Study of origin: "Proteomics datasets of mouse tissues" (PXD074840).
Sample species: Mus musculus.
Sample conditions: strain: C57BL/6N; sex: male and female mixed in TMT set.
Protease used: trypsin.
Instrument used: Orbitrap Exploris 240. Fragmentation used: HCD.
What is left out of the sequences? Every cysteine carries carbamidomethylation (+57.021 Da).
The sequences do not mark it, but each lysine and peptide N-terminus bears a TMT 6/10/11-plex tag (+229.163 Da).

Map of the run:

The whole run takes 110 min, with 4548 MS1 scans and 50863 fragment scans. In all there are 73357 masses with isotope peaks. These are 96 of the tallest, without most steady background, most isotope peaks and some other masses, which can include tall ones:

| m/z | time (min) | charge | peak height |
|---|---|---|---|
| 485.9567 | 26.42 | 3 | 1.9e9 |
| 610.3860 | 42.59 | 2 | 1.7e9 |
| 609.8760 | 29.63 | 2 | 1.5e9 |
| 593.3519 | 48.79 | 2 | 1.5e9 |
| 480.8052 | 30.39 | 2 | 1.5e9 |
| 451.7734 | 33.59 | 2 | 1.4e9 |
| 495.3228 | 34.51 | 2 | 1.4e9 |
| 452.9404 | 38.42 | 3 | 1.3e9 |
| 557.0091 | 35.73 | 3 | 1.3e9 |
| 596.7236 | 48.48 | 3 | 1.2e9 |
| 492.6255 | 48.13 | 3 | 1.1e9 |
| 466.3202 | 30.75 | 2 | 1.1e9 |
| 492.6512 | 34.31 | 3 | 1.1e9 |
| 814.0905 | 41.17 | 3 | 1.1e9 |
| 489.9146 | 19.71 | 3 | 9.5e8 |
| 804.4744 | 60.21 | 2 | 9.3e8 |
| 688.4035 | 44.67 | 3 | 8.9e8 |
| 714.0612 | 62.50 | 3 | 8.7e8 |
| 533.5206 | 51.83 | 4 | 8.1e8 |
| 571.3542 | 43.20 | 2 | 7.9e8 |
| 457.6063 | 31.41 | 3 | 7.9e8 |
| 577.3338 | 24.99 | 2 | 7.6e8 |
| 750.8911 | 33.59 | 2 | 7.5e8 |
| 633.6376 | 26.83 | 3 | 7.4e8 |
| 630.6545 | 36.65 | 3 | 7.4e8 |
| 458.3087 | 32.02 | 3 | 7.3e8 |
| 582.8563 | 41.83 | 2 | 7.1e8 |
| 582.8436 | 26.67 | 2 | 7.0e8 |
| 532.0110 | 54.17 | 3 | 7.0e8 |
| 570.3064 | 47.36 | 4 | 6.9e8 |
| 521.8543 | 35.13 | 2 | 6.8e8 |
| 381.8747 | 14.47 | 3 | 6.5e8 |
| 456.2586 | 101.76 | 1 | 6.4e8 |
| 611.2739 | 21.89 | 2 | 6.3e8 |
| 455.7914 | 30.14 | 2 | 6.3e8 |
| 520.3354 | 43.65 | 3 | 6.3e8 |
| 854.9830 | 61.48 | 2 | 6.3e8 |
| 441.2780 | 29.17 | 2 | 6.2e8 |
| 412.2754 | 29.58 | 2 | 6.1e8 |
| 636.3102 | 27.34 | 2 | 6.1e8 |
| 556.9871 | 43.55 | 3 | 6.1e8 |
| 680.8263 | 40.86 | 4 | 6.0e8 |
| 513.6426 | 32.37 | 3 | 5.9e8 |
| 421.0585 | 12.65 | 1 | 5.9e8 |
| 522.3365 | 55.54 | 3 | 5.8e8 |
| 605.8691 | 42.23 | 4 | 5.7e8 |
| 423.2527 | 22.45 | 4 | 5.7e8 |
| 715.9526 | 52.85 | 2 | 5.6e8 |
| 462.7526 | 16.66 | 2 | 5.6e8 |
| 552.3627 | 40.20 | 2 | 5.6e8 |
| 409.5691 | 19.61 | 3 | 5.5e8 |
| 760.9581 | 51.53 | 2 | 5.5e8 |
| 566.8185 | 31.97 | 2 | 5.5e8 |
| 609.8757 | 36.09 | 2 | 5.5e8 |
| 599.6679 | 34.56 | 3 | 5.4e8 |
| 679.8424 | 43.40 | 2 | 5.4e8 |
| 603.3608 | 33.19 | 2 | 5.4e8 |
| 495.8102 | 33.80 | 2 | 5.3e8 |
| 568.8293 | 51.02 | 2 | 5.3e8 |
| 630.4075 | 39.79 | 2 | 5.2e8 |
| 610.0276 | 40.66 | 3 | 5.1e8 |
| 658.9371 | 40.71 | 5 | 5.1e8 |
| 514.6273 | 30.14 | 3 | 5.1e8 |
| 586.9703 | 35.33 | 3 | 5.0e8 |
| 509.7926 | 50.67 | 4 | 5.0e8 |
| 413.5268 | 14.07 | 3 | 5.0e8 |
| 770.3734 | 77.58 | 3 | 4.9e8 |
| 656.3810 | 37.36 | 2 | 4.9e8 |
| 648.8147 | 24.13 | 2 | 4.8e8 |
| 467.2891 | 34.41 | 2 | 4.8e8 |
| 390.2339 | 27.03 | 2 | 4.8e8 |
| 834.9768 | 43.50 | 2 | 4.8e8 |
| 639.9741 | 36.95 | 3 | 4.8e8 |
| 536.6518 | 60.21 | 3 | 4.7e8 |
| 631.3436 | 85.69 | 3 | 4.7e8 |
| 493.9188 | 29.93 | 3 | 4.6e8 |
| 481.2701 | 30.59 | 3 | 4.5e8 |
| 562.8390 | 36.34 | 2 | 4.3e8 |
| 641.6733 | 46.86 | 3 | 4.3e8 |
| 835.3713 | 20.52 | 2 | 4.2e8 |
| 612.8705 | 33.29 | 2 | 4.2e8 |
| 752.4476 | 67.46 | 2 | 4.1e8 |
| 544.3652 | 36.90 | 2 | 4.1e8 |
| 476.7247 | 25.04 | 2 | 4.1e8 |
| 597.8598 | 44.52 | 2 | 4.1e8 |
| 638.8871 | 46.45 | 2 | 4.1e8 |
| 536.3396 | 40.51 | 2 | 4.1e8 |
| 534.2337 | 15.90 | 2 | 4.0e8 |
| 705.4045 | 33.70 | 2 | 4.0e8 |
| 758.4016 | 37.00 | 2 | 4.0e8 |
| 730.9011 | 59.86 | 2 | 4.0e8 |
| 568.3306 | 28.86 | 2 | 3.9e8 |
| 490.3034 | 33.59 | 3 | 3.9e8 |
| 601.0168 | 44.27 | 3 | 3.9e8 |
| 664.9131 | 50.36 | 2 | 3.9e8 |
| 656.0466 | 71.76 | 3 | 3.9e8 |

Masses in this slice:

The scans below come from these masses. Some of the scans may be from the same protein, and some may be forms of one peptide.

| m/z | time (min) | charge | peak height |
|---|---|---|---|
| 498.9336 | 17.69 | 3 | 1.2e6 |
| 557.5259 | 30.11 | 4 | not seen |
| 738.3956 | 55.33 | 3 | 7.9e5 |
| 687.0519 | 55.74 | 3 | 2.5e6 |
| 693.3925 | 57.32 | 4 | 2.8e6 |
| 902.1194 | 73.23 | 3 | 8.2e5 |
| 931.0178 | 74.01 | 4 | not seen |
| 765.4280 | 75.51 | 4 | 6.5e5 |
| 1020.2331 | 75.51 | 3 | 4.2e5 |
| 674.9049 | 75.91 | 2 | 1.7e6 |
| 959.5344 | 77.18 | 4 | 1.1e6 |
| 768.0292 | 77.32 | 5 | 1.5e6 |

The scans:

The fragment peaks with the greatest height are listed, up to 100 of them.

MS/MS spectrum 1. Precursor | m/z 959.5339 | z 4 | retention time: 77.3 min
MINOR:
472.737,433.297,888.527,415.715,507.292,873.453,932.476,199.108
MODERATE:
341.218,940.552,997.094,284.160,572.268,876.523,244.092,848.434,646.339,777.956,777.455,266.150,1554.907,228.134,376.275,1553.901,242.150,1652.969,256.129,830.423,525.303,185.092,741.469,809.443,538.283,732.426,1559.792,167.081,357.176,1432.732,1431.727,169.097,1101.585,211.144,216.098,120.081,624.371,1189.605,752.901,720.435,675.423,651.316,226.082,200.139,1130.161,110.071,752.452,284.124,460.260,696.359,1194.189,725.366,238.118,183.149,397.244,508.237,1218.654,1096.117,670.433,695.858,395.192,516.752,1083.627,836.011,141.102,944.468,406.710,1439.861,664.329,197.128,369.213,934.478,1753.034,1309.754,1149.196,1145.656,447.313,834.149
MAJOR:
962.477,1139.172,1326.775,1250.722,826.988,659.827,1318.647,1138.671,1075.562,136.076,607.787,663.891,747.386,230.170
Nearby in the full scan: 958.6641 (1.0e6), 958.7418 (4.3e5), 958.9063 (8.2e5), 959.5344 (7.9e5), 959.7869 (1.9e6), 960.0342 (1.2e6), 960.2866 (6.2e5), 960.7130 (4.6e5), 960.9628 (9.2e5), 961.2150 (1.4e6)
Suggested sequence: ETWTTNINEIQPSVLQVVNLPIVERPVCK, probability 0.98
Labelled peaks: 167.08 is int(PS-H2O) | 183.15 is int(LP-CO) | 185.09 is int(PS) | 197.13 is int(PV) | 200.14 is int(NI-CO) | 211.14 is int(LP) | 216.10 is int(TN) | 226.08 is int(NE-H2O) | 228.13 is int(NI) | 230.17 is tag ion | 242.15 is int(IQ) | 244.09 is int(NE) | 266.15 is int(PSV-H2O) | 284.16 is int(PSV) | 341.22 is int(VLQ) | 357.18 is int(INE) | 376.28 is y1 | 397.24 is int(PSVL) | 460.26 is b2 | 525.30 is int(PSVLQ) | 624.37 is int(PSVLQV) | 646.34 is b3 | 663.89 is y9²⁺ | 720.44 is y10²⁺ | 732.43 is y4 | 747.39 is b4 | 777.46 is y11²⁺ | 777.96 is y11²⁺ iso1 | 826.99 is y12²⁺ | 830.42 is b5-H2O | 848.43 is b5 | 876.52 is y13²⁺ | 888.53 is y5 | 934.48 is a6 | 940.55 is y14²⁺ | 944.47 is b6-H2O | 962.48 is b6 | 997.09 is y15²⁺ | 1075.56 is b7 | 1130.16 is y18-NH3²⁺ | 1138.67 is y18²⁺ | 1139.17 is y18²⁺ iso1 | 1189.61 is b8 | 1194.19 is y19-NH3²⁺ | 1250.72 is y20-NH3²⁺ | 1309.75 is y9-NH3 | 1318.65 is b9 | 1326.78 is y9 | 1431.73 is b10 | 1432.73 is b10 iso1 | 1439.86 is y10 | 1553.90 is y11 | 1554.91 is y11 iso1 | 1559.79 is b11 | 1652.97 is y12

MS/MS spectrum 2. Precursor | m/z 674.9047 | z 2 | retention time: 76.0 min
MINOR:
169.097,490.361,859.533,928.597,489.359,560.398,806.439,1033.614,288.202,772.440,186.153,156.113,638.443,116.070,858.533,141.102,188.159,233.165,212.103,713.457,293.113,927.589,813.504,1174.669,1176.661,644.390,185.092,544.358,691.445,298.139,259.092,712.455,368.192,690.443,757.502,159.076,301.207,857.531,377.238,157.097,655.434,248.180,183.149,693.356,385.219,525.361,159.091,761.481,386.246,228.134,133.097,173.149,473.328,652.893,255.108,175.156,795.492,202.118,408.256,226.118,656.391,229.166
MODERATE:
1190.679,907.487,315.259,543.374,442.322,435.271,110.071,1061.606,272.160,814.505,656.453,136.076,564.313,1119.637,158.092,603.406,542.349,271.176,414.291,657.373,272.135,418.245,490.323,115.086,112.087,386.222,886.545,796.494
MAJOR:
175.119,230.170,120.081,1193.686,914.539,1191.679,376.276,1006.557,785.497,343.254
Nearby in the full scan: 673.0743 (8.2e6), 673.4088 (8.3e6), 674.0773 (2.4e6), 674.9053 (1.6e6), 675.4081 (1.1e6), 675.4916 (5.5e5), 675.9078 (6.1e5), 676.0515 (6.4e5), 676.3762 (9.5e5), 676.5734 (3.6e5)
Suggested sequence: LVTLEEFLR, probability 0.99
Labelled peaks: 112.09 is immonium R-NH3 | 120.08 is immonium F | 158.09 is y1-NH3 | 175.12 is y1 | 230.17 is tag ion | 259.09 is int(EE) | 271.18 is y2-NH3 | 288.20 is y2 | 315.26 is a1 | 343.25 is b1 | 418.25 is y3-NH3 | 435.27 is y3 | 442.32 is b2 | 525.36 is b3-H2O | 543.37 is b3 | 564.31 is y4 | 638.44 is b4-H2O | 656.45 is b4 | 693.36 is y5 | 757.50 is a5 | 785.50 is b5 | 806.44 is y6 | 886.55 is a6 | 907.49 is y7 | 914.54 is b6 | 1006.56 is y8 | 1033.61 is a7 | 1061.61 is b7

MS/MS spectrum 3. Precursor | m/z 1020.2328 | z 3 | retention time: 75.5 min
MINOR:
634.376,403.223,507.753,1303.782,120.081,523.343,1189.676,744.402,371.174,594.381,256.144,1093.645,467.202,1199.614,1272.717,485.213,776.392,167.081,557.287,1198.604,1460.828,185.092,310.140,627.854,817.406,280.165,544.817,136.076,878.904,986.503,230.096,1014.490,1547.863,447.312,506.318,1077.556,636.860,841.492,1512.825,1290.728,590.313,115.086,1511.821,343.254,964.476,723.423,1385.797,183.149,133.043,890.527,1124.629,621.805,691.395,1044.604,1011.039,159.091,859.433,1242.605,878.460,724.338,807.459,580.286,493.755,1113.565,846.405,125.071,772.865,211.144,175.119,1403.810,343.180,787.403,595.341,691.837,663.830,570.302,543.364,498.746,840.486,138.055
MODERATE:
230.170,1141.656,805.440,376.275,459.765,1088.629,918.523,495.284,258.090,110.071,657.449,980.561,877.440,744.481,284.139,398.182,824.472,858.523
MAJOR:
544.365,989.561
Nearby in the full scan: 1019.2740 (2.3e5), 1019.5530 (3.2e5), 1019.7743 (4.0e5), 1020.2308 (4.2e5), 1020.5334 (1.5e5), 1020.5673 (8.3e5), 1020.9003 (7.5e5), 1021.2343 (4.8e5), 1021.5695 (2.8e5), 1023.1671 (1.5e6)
Suggested sequence: LYQGNLAVTTLGSPCLPWNSLPAK, probability 0.99
Labelled peaks: 133.04 is immonium C(cam) | 136.08 is immonium Y | 159.09 is immonium W | 167.08 is int(SP-H2O) | 183.15 is int(LP-CO) | 185.09 is int(SP) | 211.14 is int(LP) | 230.10 is int(PC-CO) | 230.17 is tag ion | 256.14 is int(PW-CO) | 258.09 is int(PC) | 284.14 is int(PW) | 343.25 is b1 | 371.17 is int(PCL) | 376.28 is y1 | 398.18 is int(PWN) | 447.31 is y2 | 485.21 is int(PWNS) | 506.32 is b2 | 544.37 is y3 | 634.38 is b3 | 657.45 is y4 | 691.40 is b4 | 744.48 is y5 | 805.44 is b5 | 841.49 is y6-NH3 | 858.52 is y6 | 890.53 is a6 | 918.52 is b6 | 989.56 is b7 | 1044.60 is y7 | 1088.63 is b8 | 1124.63 is y8-NH3 | 1141.66 is y8 | 1189.68 is b9 | 1272.72 is b10-H2O | 1290.73 is b10 | 1385.80 is b11-H2O | 1403.81 is b11 | 1460.83 is b12 | 1511.82 is y11 | 1512.83 is y11 iso1 | 1547.86 is b13

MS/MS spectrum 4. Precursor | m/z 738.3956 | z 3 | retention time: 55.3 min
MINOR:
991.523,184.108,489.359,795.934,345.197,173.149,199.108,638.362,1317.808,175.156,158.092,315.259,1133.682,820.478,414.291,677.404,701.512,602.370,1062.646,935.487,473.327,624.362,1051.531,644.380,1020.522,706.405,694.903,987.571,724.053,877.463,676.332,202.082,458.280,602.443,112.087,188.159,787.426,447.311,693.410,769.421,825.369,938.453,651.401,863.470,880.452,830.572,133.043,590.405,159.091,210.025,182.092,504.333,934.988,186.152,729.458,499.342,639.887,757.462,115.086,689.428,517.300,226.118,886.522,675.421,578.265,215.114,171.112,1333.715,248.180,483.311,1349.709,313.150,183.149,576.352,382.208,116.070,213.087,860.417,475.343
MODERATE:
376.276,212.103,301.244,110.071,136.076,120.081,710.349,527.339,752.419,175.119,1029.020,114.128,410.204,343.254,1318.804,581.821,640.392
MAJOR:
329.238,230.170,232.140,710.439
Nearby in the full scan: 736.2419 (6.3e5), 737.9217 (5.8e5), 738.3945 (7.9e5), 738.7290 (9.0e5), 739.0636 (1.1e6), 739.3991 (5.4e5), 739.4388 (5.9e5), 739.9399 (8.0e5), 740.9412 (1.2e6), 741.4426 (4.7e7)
Suggested sequence: DTTEKELLDSYIDGR, probability 0.99
Labelled peaks: 112.09 is immonium R-NH3 | 136.08 is immonium Y | 158.09 is y1-NH3 | 175.12 is y1 | 215.11 is y2-NH3 | 230.17 is tag ion | 232.14 is y2 | 345.20 is b1 | 517.30 is b5²⁺ | 581.82 is b6²⁺ | 638.36 is b7²⁺ | 676.33 is b4 | 694.90 is b8²⁺ | 710.35 is y6 | 752.42 is b9²⁺ | 769.42 is y11²⁺ | 787.43 is b10-NH3²⁺ | 795.93 is b10²⁺ | 825.37 is y7 | 877.46 is b11²⁺ | 934.99 is y14²⁺ | 935.49 is y14²⁺ iso1 | 938.45 is y8 | 991.52 is b13²⁺ | 1051.53 is y9

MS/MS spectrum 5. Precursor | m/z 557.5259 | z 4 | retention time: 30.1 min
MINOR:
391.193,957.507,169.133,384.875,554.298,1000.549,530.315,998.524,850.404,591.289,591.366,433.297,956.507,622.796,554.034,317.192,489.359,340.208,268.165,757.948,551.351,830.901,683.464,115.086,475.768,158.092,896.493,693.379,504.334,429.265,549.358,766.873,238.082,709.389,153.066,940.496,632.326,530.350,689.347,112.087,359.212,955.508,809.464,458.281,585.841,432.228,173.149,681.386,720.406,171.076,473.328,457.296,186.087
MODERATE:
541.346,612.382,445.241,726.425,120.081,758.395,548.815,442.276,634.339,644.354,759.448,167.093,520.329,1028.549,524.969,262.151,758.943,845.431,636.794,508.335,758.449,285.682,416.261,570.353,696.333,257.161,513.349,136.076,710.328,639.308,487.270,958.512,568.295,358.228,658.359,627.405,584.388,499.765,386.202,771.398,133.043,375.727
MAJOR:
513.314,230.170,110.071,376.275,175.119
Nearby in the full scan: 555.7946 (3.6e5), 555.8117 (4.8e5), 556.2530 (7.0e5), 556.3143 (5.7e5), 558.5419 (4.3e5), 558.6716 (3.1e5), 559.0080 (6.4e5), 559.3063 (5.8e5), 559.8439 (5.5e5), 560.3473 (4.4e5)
Suggested sequence: QFEHLNHQNPNTFESR, probability 0.98
Labelled peaks: 110.07 is immonium H | 112.09 is immonium R-NH3 | 120.08 is immonium F | 158.09 is y1-NH3 | 175.12 is y1 | 230.17 is tag ion | 262.15 is y2 | 358.23 is b1 | 386.20 is b4²⁺ | 391.19 is y3 | 499.77 is b6²⁺ | 568.30 is b7²⁺ | 632.33 is b8²⁺ | 634.34 is b3 | 639.31 is y5 | 689.35 is b9²⁺ | 771.40 is b4 | 850.40 is y7 | 998.52 is b6

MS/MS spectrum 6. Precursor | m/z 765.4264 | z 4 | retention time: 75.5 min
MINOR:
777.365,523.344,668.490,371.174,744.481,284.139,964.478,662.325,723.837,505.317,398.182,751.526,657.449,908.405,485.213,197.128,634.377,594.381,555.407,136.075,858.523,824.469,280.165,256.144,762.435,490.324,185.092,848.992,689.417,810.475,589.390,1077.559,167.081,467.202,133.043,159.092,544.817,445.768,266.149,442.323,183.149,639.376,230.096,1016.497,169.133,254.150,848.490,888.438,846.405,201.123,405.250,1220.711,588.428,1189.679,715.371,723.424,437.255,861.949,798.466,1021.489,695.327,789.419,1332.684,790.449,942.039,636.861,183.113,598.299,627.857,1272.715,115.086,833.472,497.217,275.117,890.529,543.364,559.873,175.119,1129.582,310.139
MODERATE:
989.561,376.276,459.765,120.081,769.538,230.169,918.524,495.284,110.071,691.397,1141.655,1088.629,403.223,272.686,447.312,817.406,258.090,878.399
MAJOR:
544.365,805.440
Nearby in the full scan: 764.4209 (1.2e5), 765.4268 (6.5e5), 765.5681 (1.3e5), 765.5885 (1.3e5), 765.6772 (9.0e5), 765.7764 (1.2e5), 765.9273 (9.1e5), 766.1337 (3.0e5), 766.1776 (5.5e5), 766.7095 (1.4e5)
The same neutral mass as scan 3, in a different charge state and at about the same time. Shared peaks include scan 3's b9, y1, y2, y3, y4, y5, y6 and y8.
Suggested sequence: LYQGNLAVTTLGSPCLPWNSLPAK, probability 0.99
Labelled peaks: 133.04 is immonium C(cam) | 136.08 is immonium Y | 159.09 is immonium W | 230.17 is tag ion | 272.69 is y3²⁺ | 371.17 is int(PCL) | 376.28 is y1 | 398.18 is int(PWN) | 447.31 is y2 | 485.21 is int(PWNS) | 544.37 is y3 | 598.30 is int(PWNSL) | 634.38 is b3 | 657.45 is y4 | 691.40 is b4 | 744.48 is y5 | 805.44 is b5 | 858.52 is y6 | 890.53 is a6 | 918.52 is b6 | 989.56 is b7 | 1088.63 is b8 | 1141.66 is y8 | 1189.68 is b9 | 1272.72 is b10-H2O

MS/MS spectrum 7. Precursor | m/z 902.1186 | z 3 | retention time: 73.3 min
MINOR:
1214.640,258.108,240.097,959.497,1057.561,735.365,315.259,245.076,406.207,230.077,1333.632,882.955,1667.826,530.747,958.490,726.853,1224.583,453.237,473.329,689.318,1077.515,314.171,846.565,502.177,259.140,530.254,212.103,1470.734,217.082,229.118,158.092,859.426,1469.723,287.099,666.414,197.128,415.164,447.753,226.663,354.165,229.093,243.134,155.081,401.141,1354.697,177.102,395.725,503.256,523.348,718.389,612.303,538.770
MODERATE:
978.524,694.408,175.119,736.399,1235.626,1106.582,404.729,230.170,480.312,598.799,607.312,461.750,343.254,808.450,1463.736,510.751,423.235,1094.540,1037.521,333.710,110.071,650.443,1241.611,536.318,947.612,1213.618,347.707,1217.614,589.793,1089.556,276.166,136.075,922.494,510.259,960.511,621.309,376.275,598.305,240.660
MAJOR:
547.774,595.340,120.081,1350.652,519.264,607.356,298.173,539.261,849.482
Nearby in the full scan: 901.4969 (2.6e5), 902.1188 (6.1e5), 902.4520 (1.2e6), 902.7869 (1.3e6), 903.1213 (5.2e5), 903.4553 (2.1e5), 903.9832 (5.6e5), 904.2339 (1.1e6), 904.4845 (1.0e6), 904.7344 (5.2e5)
Suggested sequence: LHDVNNDGFLDEQELEALFTR, probability 0.99
Labelled peaks: 110.07 is immonium H | 120.08 is immonium F | 158.09 is y1-NH3 | 175.12 is y1 | 217.08 is int(DE-CO) | 229.09 is int(NN) | 229.12 is int(LD) | 230.08 is int(ND) | 230.17 is tag ion | 240.10 is int(EQ-H2O) | 240.66 is b2²⁺ | 243.13 is int(EL) | 245.08 is int(DE) | 258.11 is int(EQ) | 259.14 is y2-NH3 | 276.17 is y2 | 287.10 is int(NDG) | 298.17 is b3²⁺ | 314.17 is int(LEA) | 315.26 is a1 | 343.25 is b1 | 347.71 is b4²⁺ | 395.73 is b5-H2O²⁺ | 401.14 is int(NNDG) | 404.73 is b5²⁺ | 406.21 is y3-NH3 | 423.24 is y3 | 453.24 is b6-NH3²⁺ | 461.75 is b6²⁺ | 480.31 is b2 | 502.18 is int(DEQE) | 510.26 is b7-H2O²⁺ | 510.75 is b7-NH3²⁺ | 519.26 is b7²⁺ | 536.32 is y4 | 538.77 is b8-H2O²⁺ | 539.26 is b8-NH3²⁺ | 547.77 is b8²⁺ | 595.34 is b3 | 607.36 is y5 | 612.30 is b9-H2O²⁺ | 621.31 is b9²⁺ | 666.41 is a4 | 694.41 is b4 | 718.39 is y6-H2O | 726.85 is b11-NH3²⁺ | 735.37 is b11²⁺ | 736.40 is y6 | 808.45 is b5 | 849.48 is y7 | 922.49 is b6 | 960.51 is y8-H2O | 978.52 is y8 | 1037.52 is b7 | 1077.52 is b8-NH3 | 1089.56 is y9-NH3 | 1094.54 is b8 | 1106.58 is y9 | 1213.62 is a9 | 1217.61 is y10-H2O | 1224.58 is b9-NH3 | 1235.63 is y10 | 1241.61 is b9 | 1333.63 is y11-NH3 | 1350.65 is y11 | 1354.70 is b10 | 1463.74 is y12 | 1469.72 is b11 | 1470.73 is b11 iso1 | 1667.83 is y14

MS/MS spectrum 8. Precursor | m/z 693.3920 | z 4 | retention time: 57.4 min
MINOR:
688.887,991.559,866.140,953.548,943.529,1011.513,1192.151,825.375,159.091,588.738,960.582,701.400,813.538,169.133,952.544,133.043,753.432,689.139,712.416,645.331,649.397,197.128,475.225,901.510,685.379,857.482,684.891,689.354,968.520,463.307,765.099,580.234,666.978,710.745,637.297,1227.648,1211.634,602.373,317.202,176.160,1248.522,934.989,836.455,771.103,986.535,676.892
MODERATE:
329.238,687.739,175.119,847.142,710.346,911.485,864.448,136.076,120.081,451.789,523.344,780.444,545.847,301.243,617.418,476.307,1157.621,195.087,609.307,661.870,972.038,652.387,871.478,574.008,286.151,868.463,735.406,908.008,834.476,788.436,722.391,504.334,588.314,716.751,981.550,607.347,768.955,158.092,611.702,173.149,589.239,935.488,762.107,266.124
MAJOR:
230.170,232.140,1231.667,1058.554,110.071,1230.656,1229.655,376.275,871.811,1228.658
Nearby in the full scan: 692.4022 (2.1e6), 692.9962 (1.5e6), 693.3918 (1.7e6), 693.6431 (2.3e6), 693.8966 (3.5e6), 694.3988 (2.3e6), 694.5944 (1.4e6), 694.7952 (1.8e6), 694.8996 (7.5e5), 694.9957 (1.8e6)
Compared with scan 4, this peptide measures about 557.37 Da heavier. The peaks in common include that scan's y1, y2, y6, y7 and y14²⁺.
Suggested sequence: SLKDTTEKELLDSYIDGR, probability 0.99
Labelled peaks: 136.08 is immonium Y | 158.09 is y1-NH3 | 175.12 is y1 | 230.17 is tag ion | 232.14 is y2 | 317.20 is b1 | 451.79 is b4²⁺ | 574.01 is b9³⁺ | 611.70 is b10³⁺ | 649.40 is b11³⁺ | 687.74 is b12³⁺ | 688.89 is precursor-H2O⁴⁺ | 689.14 is precursor-NH3⁴⁺ | 710.35 is y6 | 716.75 is b13³⁺ | 771.10 is b14³⁺ | 825.38 is y7 | 847.14 is b16³⁺ | 866.14 is b17³⁺ | 934.99 is y14²⁺ | 935.49 is y14²⁺ iso1
Likely interfering peptide: VFMQEFK, 2+, precursor 693.90. Ions: 376.28 is y1 | 476.31 is b2 | 523.34 is y2 | 607.35 is b3 | 652.39 is y3 | 735.41 is b4 | 780.44 is y4 | 864.45 is b5 | 911.49 is y5 | 1011.51 is b6 | 1058.55 is y6

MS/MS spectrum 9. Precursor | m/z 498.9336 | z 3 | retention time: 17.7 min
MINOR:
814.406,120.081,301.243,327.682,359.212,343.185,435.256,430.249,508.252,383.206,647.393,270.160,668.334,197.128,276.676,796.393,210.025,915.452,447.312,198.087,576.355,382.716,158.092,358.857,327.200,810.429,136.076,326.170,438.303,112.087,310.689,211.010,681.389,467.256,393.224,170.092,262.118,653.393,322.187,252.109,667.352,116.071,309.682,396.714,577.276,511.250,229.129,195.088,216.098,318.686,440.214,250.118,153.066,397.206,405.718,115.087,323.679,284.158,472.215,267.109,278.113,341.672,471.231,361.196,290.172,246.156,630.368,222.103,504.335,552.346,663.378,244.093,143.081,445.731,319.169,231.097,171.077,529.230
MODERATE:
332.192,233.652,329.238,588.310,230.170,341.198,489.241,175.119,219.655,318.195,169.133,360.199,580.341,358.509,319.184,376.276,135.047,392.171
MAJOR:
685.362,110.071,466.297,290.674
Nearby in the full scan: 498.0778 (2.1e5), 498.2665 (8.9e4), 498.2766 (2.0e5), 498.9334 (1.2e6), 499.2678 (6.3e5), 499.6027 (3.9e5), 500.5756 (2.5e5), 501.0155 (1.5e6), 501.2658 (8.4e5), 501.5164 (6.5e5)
Suggested sequence: VHNTEPVENAR, probability 0.99
Labelled peaks: 110.07 is immonium H | 112.09 is immonium R-NH3 | 158.09 is y1-NH3 | 169.13 is int(PV-CO) | 175.12 is y1 | 197.13 is int(PV) | 198.09 is int(NT-H2O) | 216.10 is int(NT) | 229.13 is y2-NH3 | 230.17 is tag ion | 231.10 is int(TE) | 233.65 is b2²⁺ | 244.09 is int(EN) | 246.16 is y2 | 252.11 is int(HN) | 290.67 is b3²⁺ | 301.24 is a1 | 326.17 is int(EPV) | 329.24 is b1 | 332.19 is b4-H2O²⁺ | 341.20 is b4²⁺ | 343.19 is y6²⁺ | 360.20 is y3 | 396.71 is b5-H2O²⁺ | 397.21 is b5-NH3²⁺ | 405.72 is b5²⁺ | 438.30 is a2 | 440.21 is int(PVEN) | 445.73 is b6-NH3²⁺ | 466.30 is b2 | 471.23 is y4-H2O | 472.22 is y4-NH3 | 489.24 is y4 | 511.25 is int(PVENA) | 552.35 is a3 | 580.34 is b3 | 588.31 is y5 | 653.39 is a4 | 663.38 is b4-H2O | 667.35 is y6-H2O | 668.33 is y6-NH3 | 681.39 is b4 | 685.36 is y6 | 796.39 is y7-H2O | 810.43 is b5 | 814.41 is y7 | 915.45 is y8

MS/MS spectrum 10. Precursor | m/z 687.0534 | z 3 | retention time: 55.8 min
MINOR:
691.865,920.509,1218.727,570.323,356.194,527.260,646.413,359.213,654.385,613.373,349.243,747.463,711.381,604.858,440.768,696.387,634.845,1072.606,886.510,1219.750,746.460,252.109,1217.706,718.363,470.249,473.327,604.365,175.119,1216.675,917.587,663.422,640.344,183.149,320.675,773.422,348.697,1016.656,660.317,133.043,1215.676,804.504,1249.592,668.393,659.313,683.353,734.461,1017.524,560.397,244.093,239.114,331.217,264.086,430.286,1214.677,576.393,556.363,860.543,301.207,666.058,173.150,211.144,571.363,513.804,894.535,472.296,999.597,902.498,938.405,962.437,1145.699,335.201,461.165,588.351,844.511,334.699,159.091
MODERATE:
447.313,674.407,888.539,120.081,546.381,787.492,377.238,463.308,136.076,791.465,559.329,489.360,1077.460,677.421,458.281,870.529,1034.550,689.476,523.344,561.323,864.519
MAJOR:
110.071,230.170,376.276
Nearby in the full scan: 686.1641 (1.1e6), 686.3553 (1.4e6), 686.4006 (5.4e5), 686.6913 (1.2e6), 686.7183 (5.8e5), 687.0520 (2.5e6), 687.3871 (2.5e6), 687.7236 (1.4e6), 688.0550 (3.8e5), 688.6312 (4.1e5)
Suggested sequence: FPSLLTHNENMVAK, probability 0.99
Labelled peaks: 110.07 is immonium H | 120.08 is immonium F | 230.17 is tag ion | 239.11 is int(TH) | 244.09 is int(NE) | 252.11 is int(HN) | 349.24 is a1 | 376.28 is y1 | 377.24 is b1 | 430.29 is y2-NH3 | 447.31 is y2 | 546.38 is y3 | 561.32 is b3 | 570.32 is b8²⁺ | 634.85 is b9²⁺ | 646.41 is a4 | 674.41 is b4 | 677.42 is y4 | 683.35 is b10-NH3²⁺ | 691.87 is b10²⁺ | 787.49 is b5 | 791.47 is y5 | 860.54 is a6 | 870.53 is b6-H2O | 888.54 is b6 | 902.50 is y6-H2O | 920.51 is y6 | 1017.52 is y7-NH3 | 1034.55 is y7

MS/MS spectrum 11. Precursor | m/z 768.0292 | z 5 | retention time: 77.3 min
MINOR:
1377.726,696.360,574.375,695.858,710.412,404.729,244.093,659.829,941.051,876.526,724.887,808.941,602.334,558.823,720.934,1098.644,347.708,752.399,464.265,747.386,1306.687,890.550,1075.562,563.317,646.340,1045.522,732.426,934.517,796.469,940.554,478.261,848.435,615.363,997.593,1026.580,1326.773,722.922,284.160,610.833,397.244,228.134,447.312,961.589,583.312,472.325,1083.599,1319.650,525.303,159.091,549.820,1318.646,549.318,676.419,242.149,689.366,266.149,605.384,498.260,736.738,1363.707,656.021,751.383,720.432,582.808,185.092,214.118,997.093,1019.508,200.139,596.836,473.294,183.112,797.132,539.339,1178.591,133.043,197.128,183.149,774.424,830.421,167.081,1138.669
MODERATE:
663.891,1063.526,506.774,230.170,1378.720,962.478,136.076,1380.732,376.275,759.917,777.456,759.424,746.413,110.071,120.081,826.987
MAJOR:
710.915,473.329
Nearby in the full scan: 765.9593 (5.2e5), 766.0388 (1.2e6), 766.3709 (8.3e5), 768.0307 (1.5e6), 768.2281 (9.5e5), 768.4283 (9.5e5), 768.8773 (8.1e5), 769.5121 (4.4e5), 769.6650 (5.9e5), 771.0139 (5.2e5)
Suggested sequence: ETWTTNINEIQPSVLQVVNLPIVERPVCK picked at isotope +1, probability 0.98
Labelled peaks: 133.04 is immonium C(cam) | 159.09 is immonium W | 230.17 is tag ion | 266.15 is int(PSV-H2O) | 284.16 is int(PSV) | 376.28 is y1 | 397.24 is int(PSVL) | 525.30 is int(PSVLQ) | 549.82 is y7-H2O²⁺ | 558.82 is y7²⁺ | 615.36 is y8²⁺ | 646.34 is b3 | 663.89 is y9²⁺ | 720.43 is y10²⁺ | 720.93 is y10²⁺ iso1 | 732.43 is y4 | 747.39 is b4 | 777.46 is y11²⁺ | 826.99 is y12²⁺ | 830.42 is b5-H2O | 848.44 is b5 | 876.53 is y13²⁺ | 940.55 is y14²⁺ | 941.05 is y14²⁺ iso1 | 962.48 is b6 | 997.09 is y15²⁺ | 997.59 is y15²⁺ iso1 | 1075.56 is b7 | 1138.67 is y18²⁺ | 1318.65 is b9 | 1319.65 is b9 iso1 | 1326.77 is y9

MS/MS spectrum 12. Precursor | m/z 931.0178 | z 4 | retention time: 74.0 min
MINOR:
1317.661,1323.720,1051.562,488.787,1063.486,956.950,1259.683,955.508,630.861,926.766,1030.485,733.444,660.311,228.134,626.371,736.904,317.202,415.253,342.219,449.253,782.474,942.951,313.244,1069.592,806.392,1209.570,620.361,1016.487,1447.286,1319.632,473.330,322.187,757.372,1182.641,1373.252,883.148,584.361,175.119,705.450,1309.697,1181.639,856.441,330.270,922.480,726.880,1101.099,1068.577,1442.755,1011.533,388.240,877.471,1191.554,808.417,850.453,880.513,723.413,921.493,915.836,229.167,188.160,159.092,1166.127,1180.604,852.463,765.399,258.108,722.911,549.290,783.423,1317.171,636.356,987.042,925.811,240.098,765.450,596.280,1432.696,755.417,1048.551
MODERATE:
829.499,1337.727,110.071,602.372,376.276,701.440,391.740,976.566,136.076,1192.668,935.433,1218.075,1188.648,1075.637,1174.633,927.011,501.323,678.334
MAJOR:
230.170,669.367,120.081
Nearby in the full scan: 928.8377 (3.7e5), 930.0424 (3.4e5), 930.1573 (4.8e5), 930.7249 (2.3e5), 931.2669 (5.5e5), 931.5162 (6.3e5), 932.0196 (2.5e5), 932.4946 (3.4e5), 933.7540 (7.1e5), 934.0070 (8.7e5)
Suggested sequence: SALTVQFVQGIFVEKYDPTIEDSYRK, probability 0.99
Labelled peaks: 120.08 is immonium F | 136.08 is immonium Y | 228.13 is int(VQ) | 230.17 is tag ion | 317.20 is b1 | 376.28 is y1 | 388.24 is b2 | 391.74 is y4²⁺ | 449.25 is y5²⁺ | 473.33 is a3 | 501.32 is b3 | 584.36 is b4-H2O | 602.37 is b4 | 636.36 is int(KYD) | 669.37 is y9²⁺ | 701.44 is b5 | 726.88 is y10²⁺ | 733.44 is int(FVEK) | 765.40 is int(EKYD) | 765.45 is y4-NH3 | 782.47 is y4 | 783.42 is y15³⁺ | 808.42 is y11²⁺ | 829.50 is b6 | 915.84 is y19³⁺ | 926.77 is precursor-NH3⁴⁺ | 927.01 is precursor-NH3⁴⁺ iso1 | 976.57 is b7 | 987.04 is y12²⁺ | 1051.56 is y13²⁺ | 1075.64 is b8 | 1101.10 is y14²⁺ | 1166.13 is y15-NH3²⁺ | 1174.63 is y15²⁺ | 1192.67 is b17²⁺ | 1259.68 is y17²⁺ | 1323.72 is y18²⁺ | 1337.73 is y9 | 1373.25 is y19²⁺

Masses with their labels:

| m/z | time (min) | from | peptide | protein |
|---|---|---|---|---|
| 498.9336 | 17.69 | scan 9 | VHNTEPVENAR | Nucb2 |
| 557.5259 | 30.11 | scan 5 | QFEHLNHQNPNTFESR | Nucb2 |
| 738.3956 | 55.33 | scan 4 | DTTEKELLDSYIDGR | F2 |
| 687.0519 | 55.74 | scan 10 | FPSLLTHNENMVAK | Rpl10a |
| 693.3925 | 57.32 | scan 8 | SLKDTTEKELLDSYIDGR | F2 |
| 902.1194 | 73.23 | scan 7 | LHDVNNDGFLDEQELEALFTR | Nucb2 |
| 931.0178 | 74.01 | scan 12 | SALTVQFVQGIFVEKYDPTIEDSYRK | Rap1b (or a close relative) |
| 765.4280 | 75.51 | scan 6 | LYQGNLAVTTLGSPCLPWNSLPAK | F2 |
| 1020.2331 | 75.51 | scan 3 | LYQGNLAVTTLGSPCLPWNSLPAK | F2 |
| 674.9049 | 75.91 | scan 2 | LVTLEEFLR | Nucb2 |
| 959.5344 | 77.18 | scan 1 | ETWTTNINEIQPSVLQVVNLPIVERPVCK | F2 |
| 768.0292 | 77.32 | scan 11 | ETWTTNINEIQPSVLQVVNLPIVERPVCK picked at isotope +1 | F2 |

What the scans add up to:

- Scans 1, 3, 4, 6, 8 and 11: 4 peptides of Prothrombin (F2, P19221). These scans cover residues 222-245, 343-360 and 506-534 of its 618 residues.
- Scans 2, 5, 7 and 9: 4 peptides of Nucleobindin-2 (Nucb2, P81117). These scans cover residues 34-44, 138-153, 252-272 and 312-320 of its 420 residues.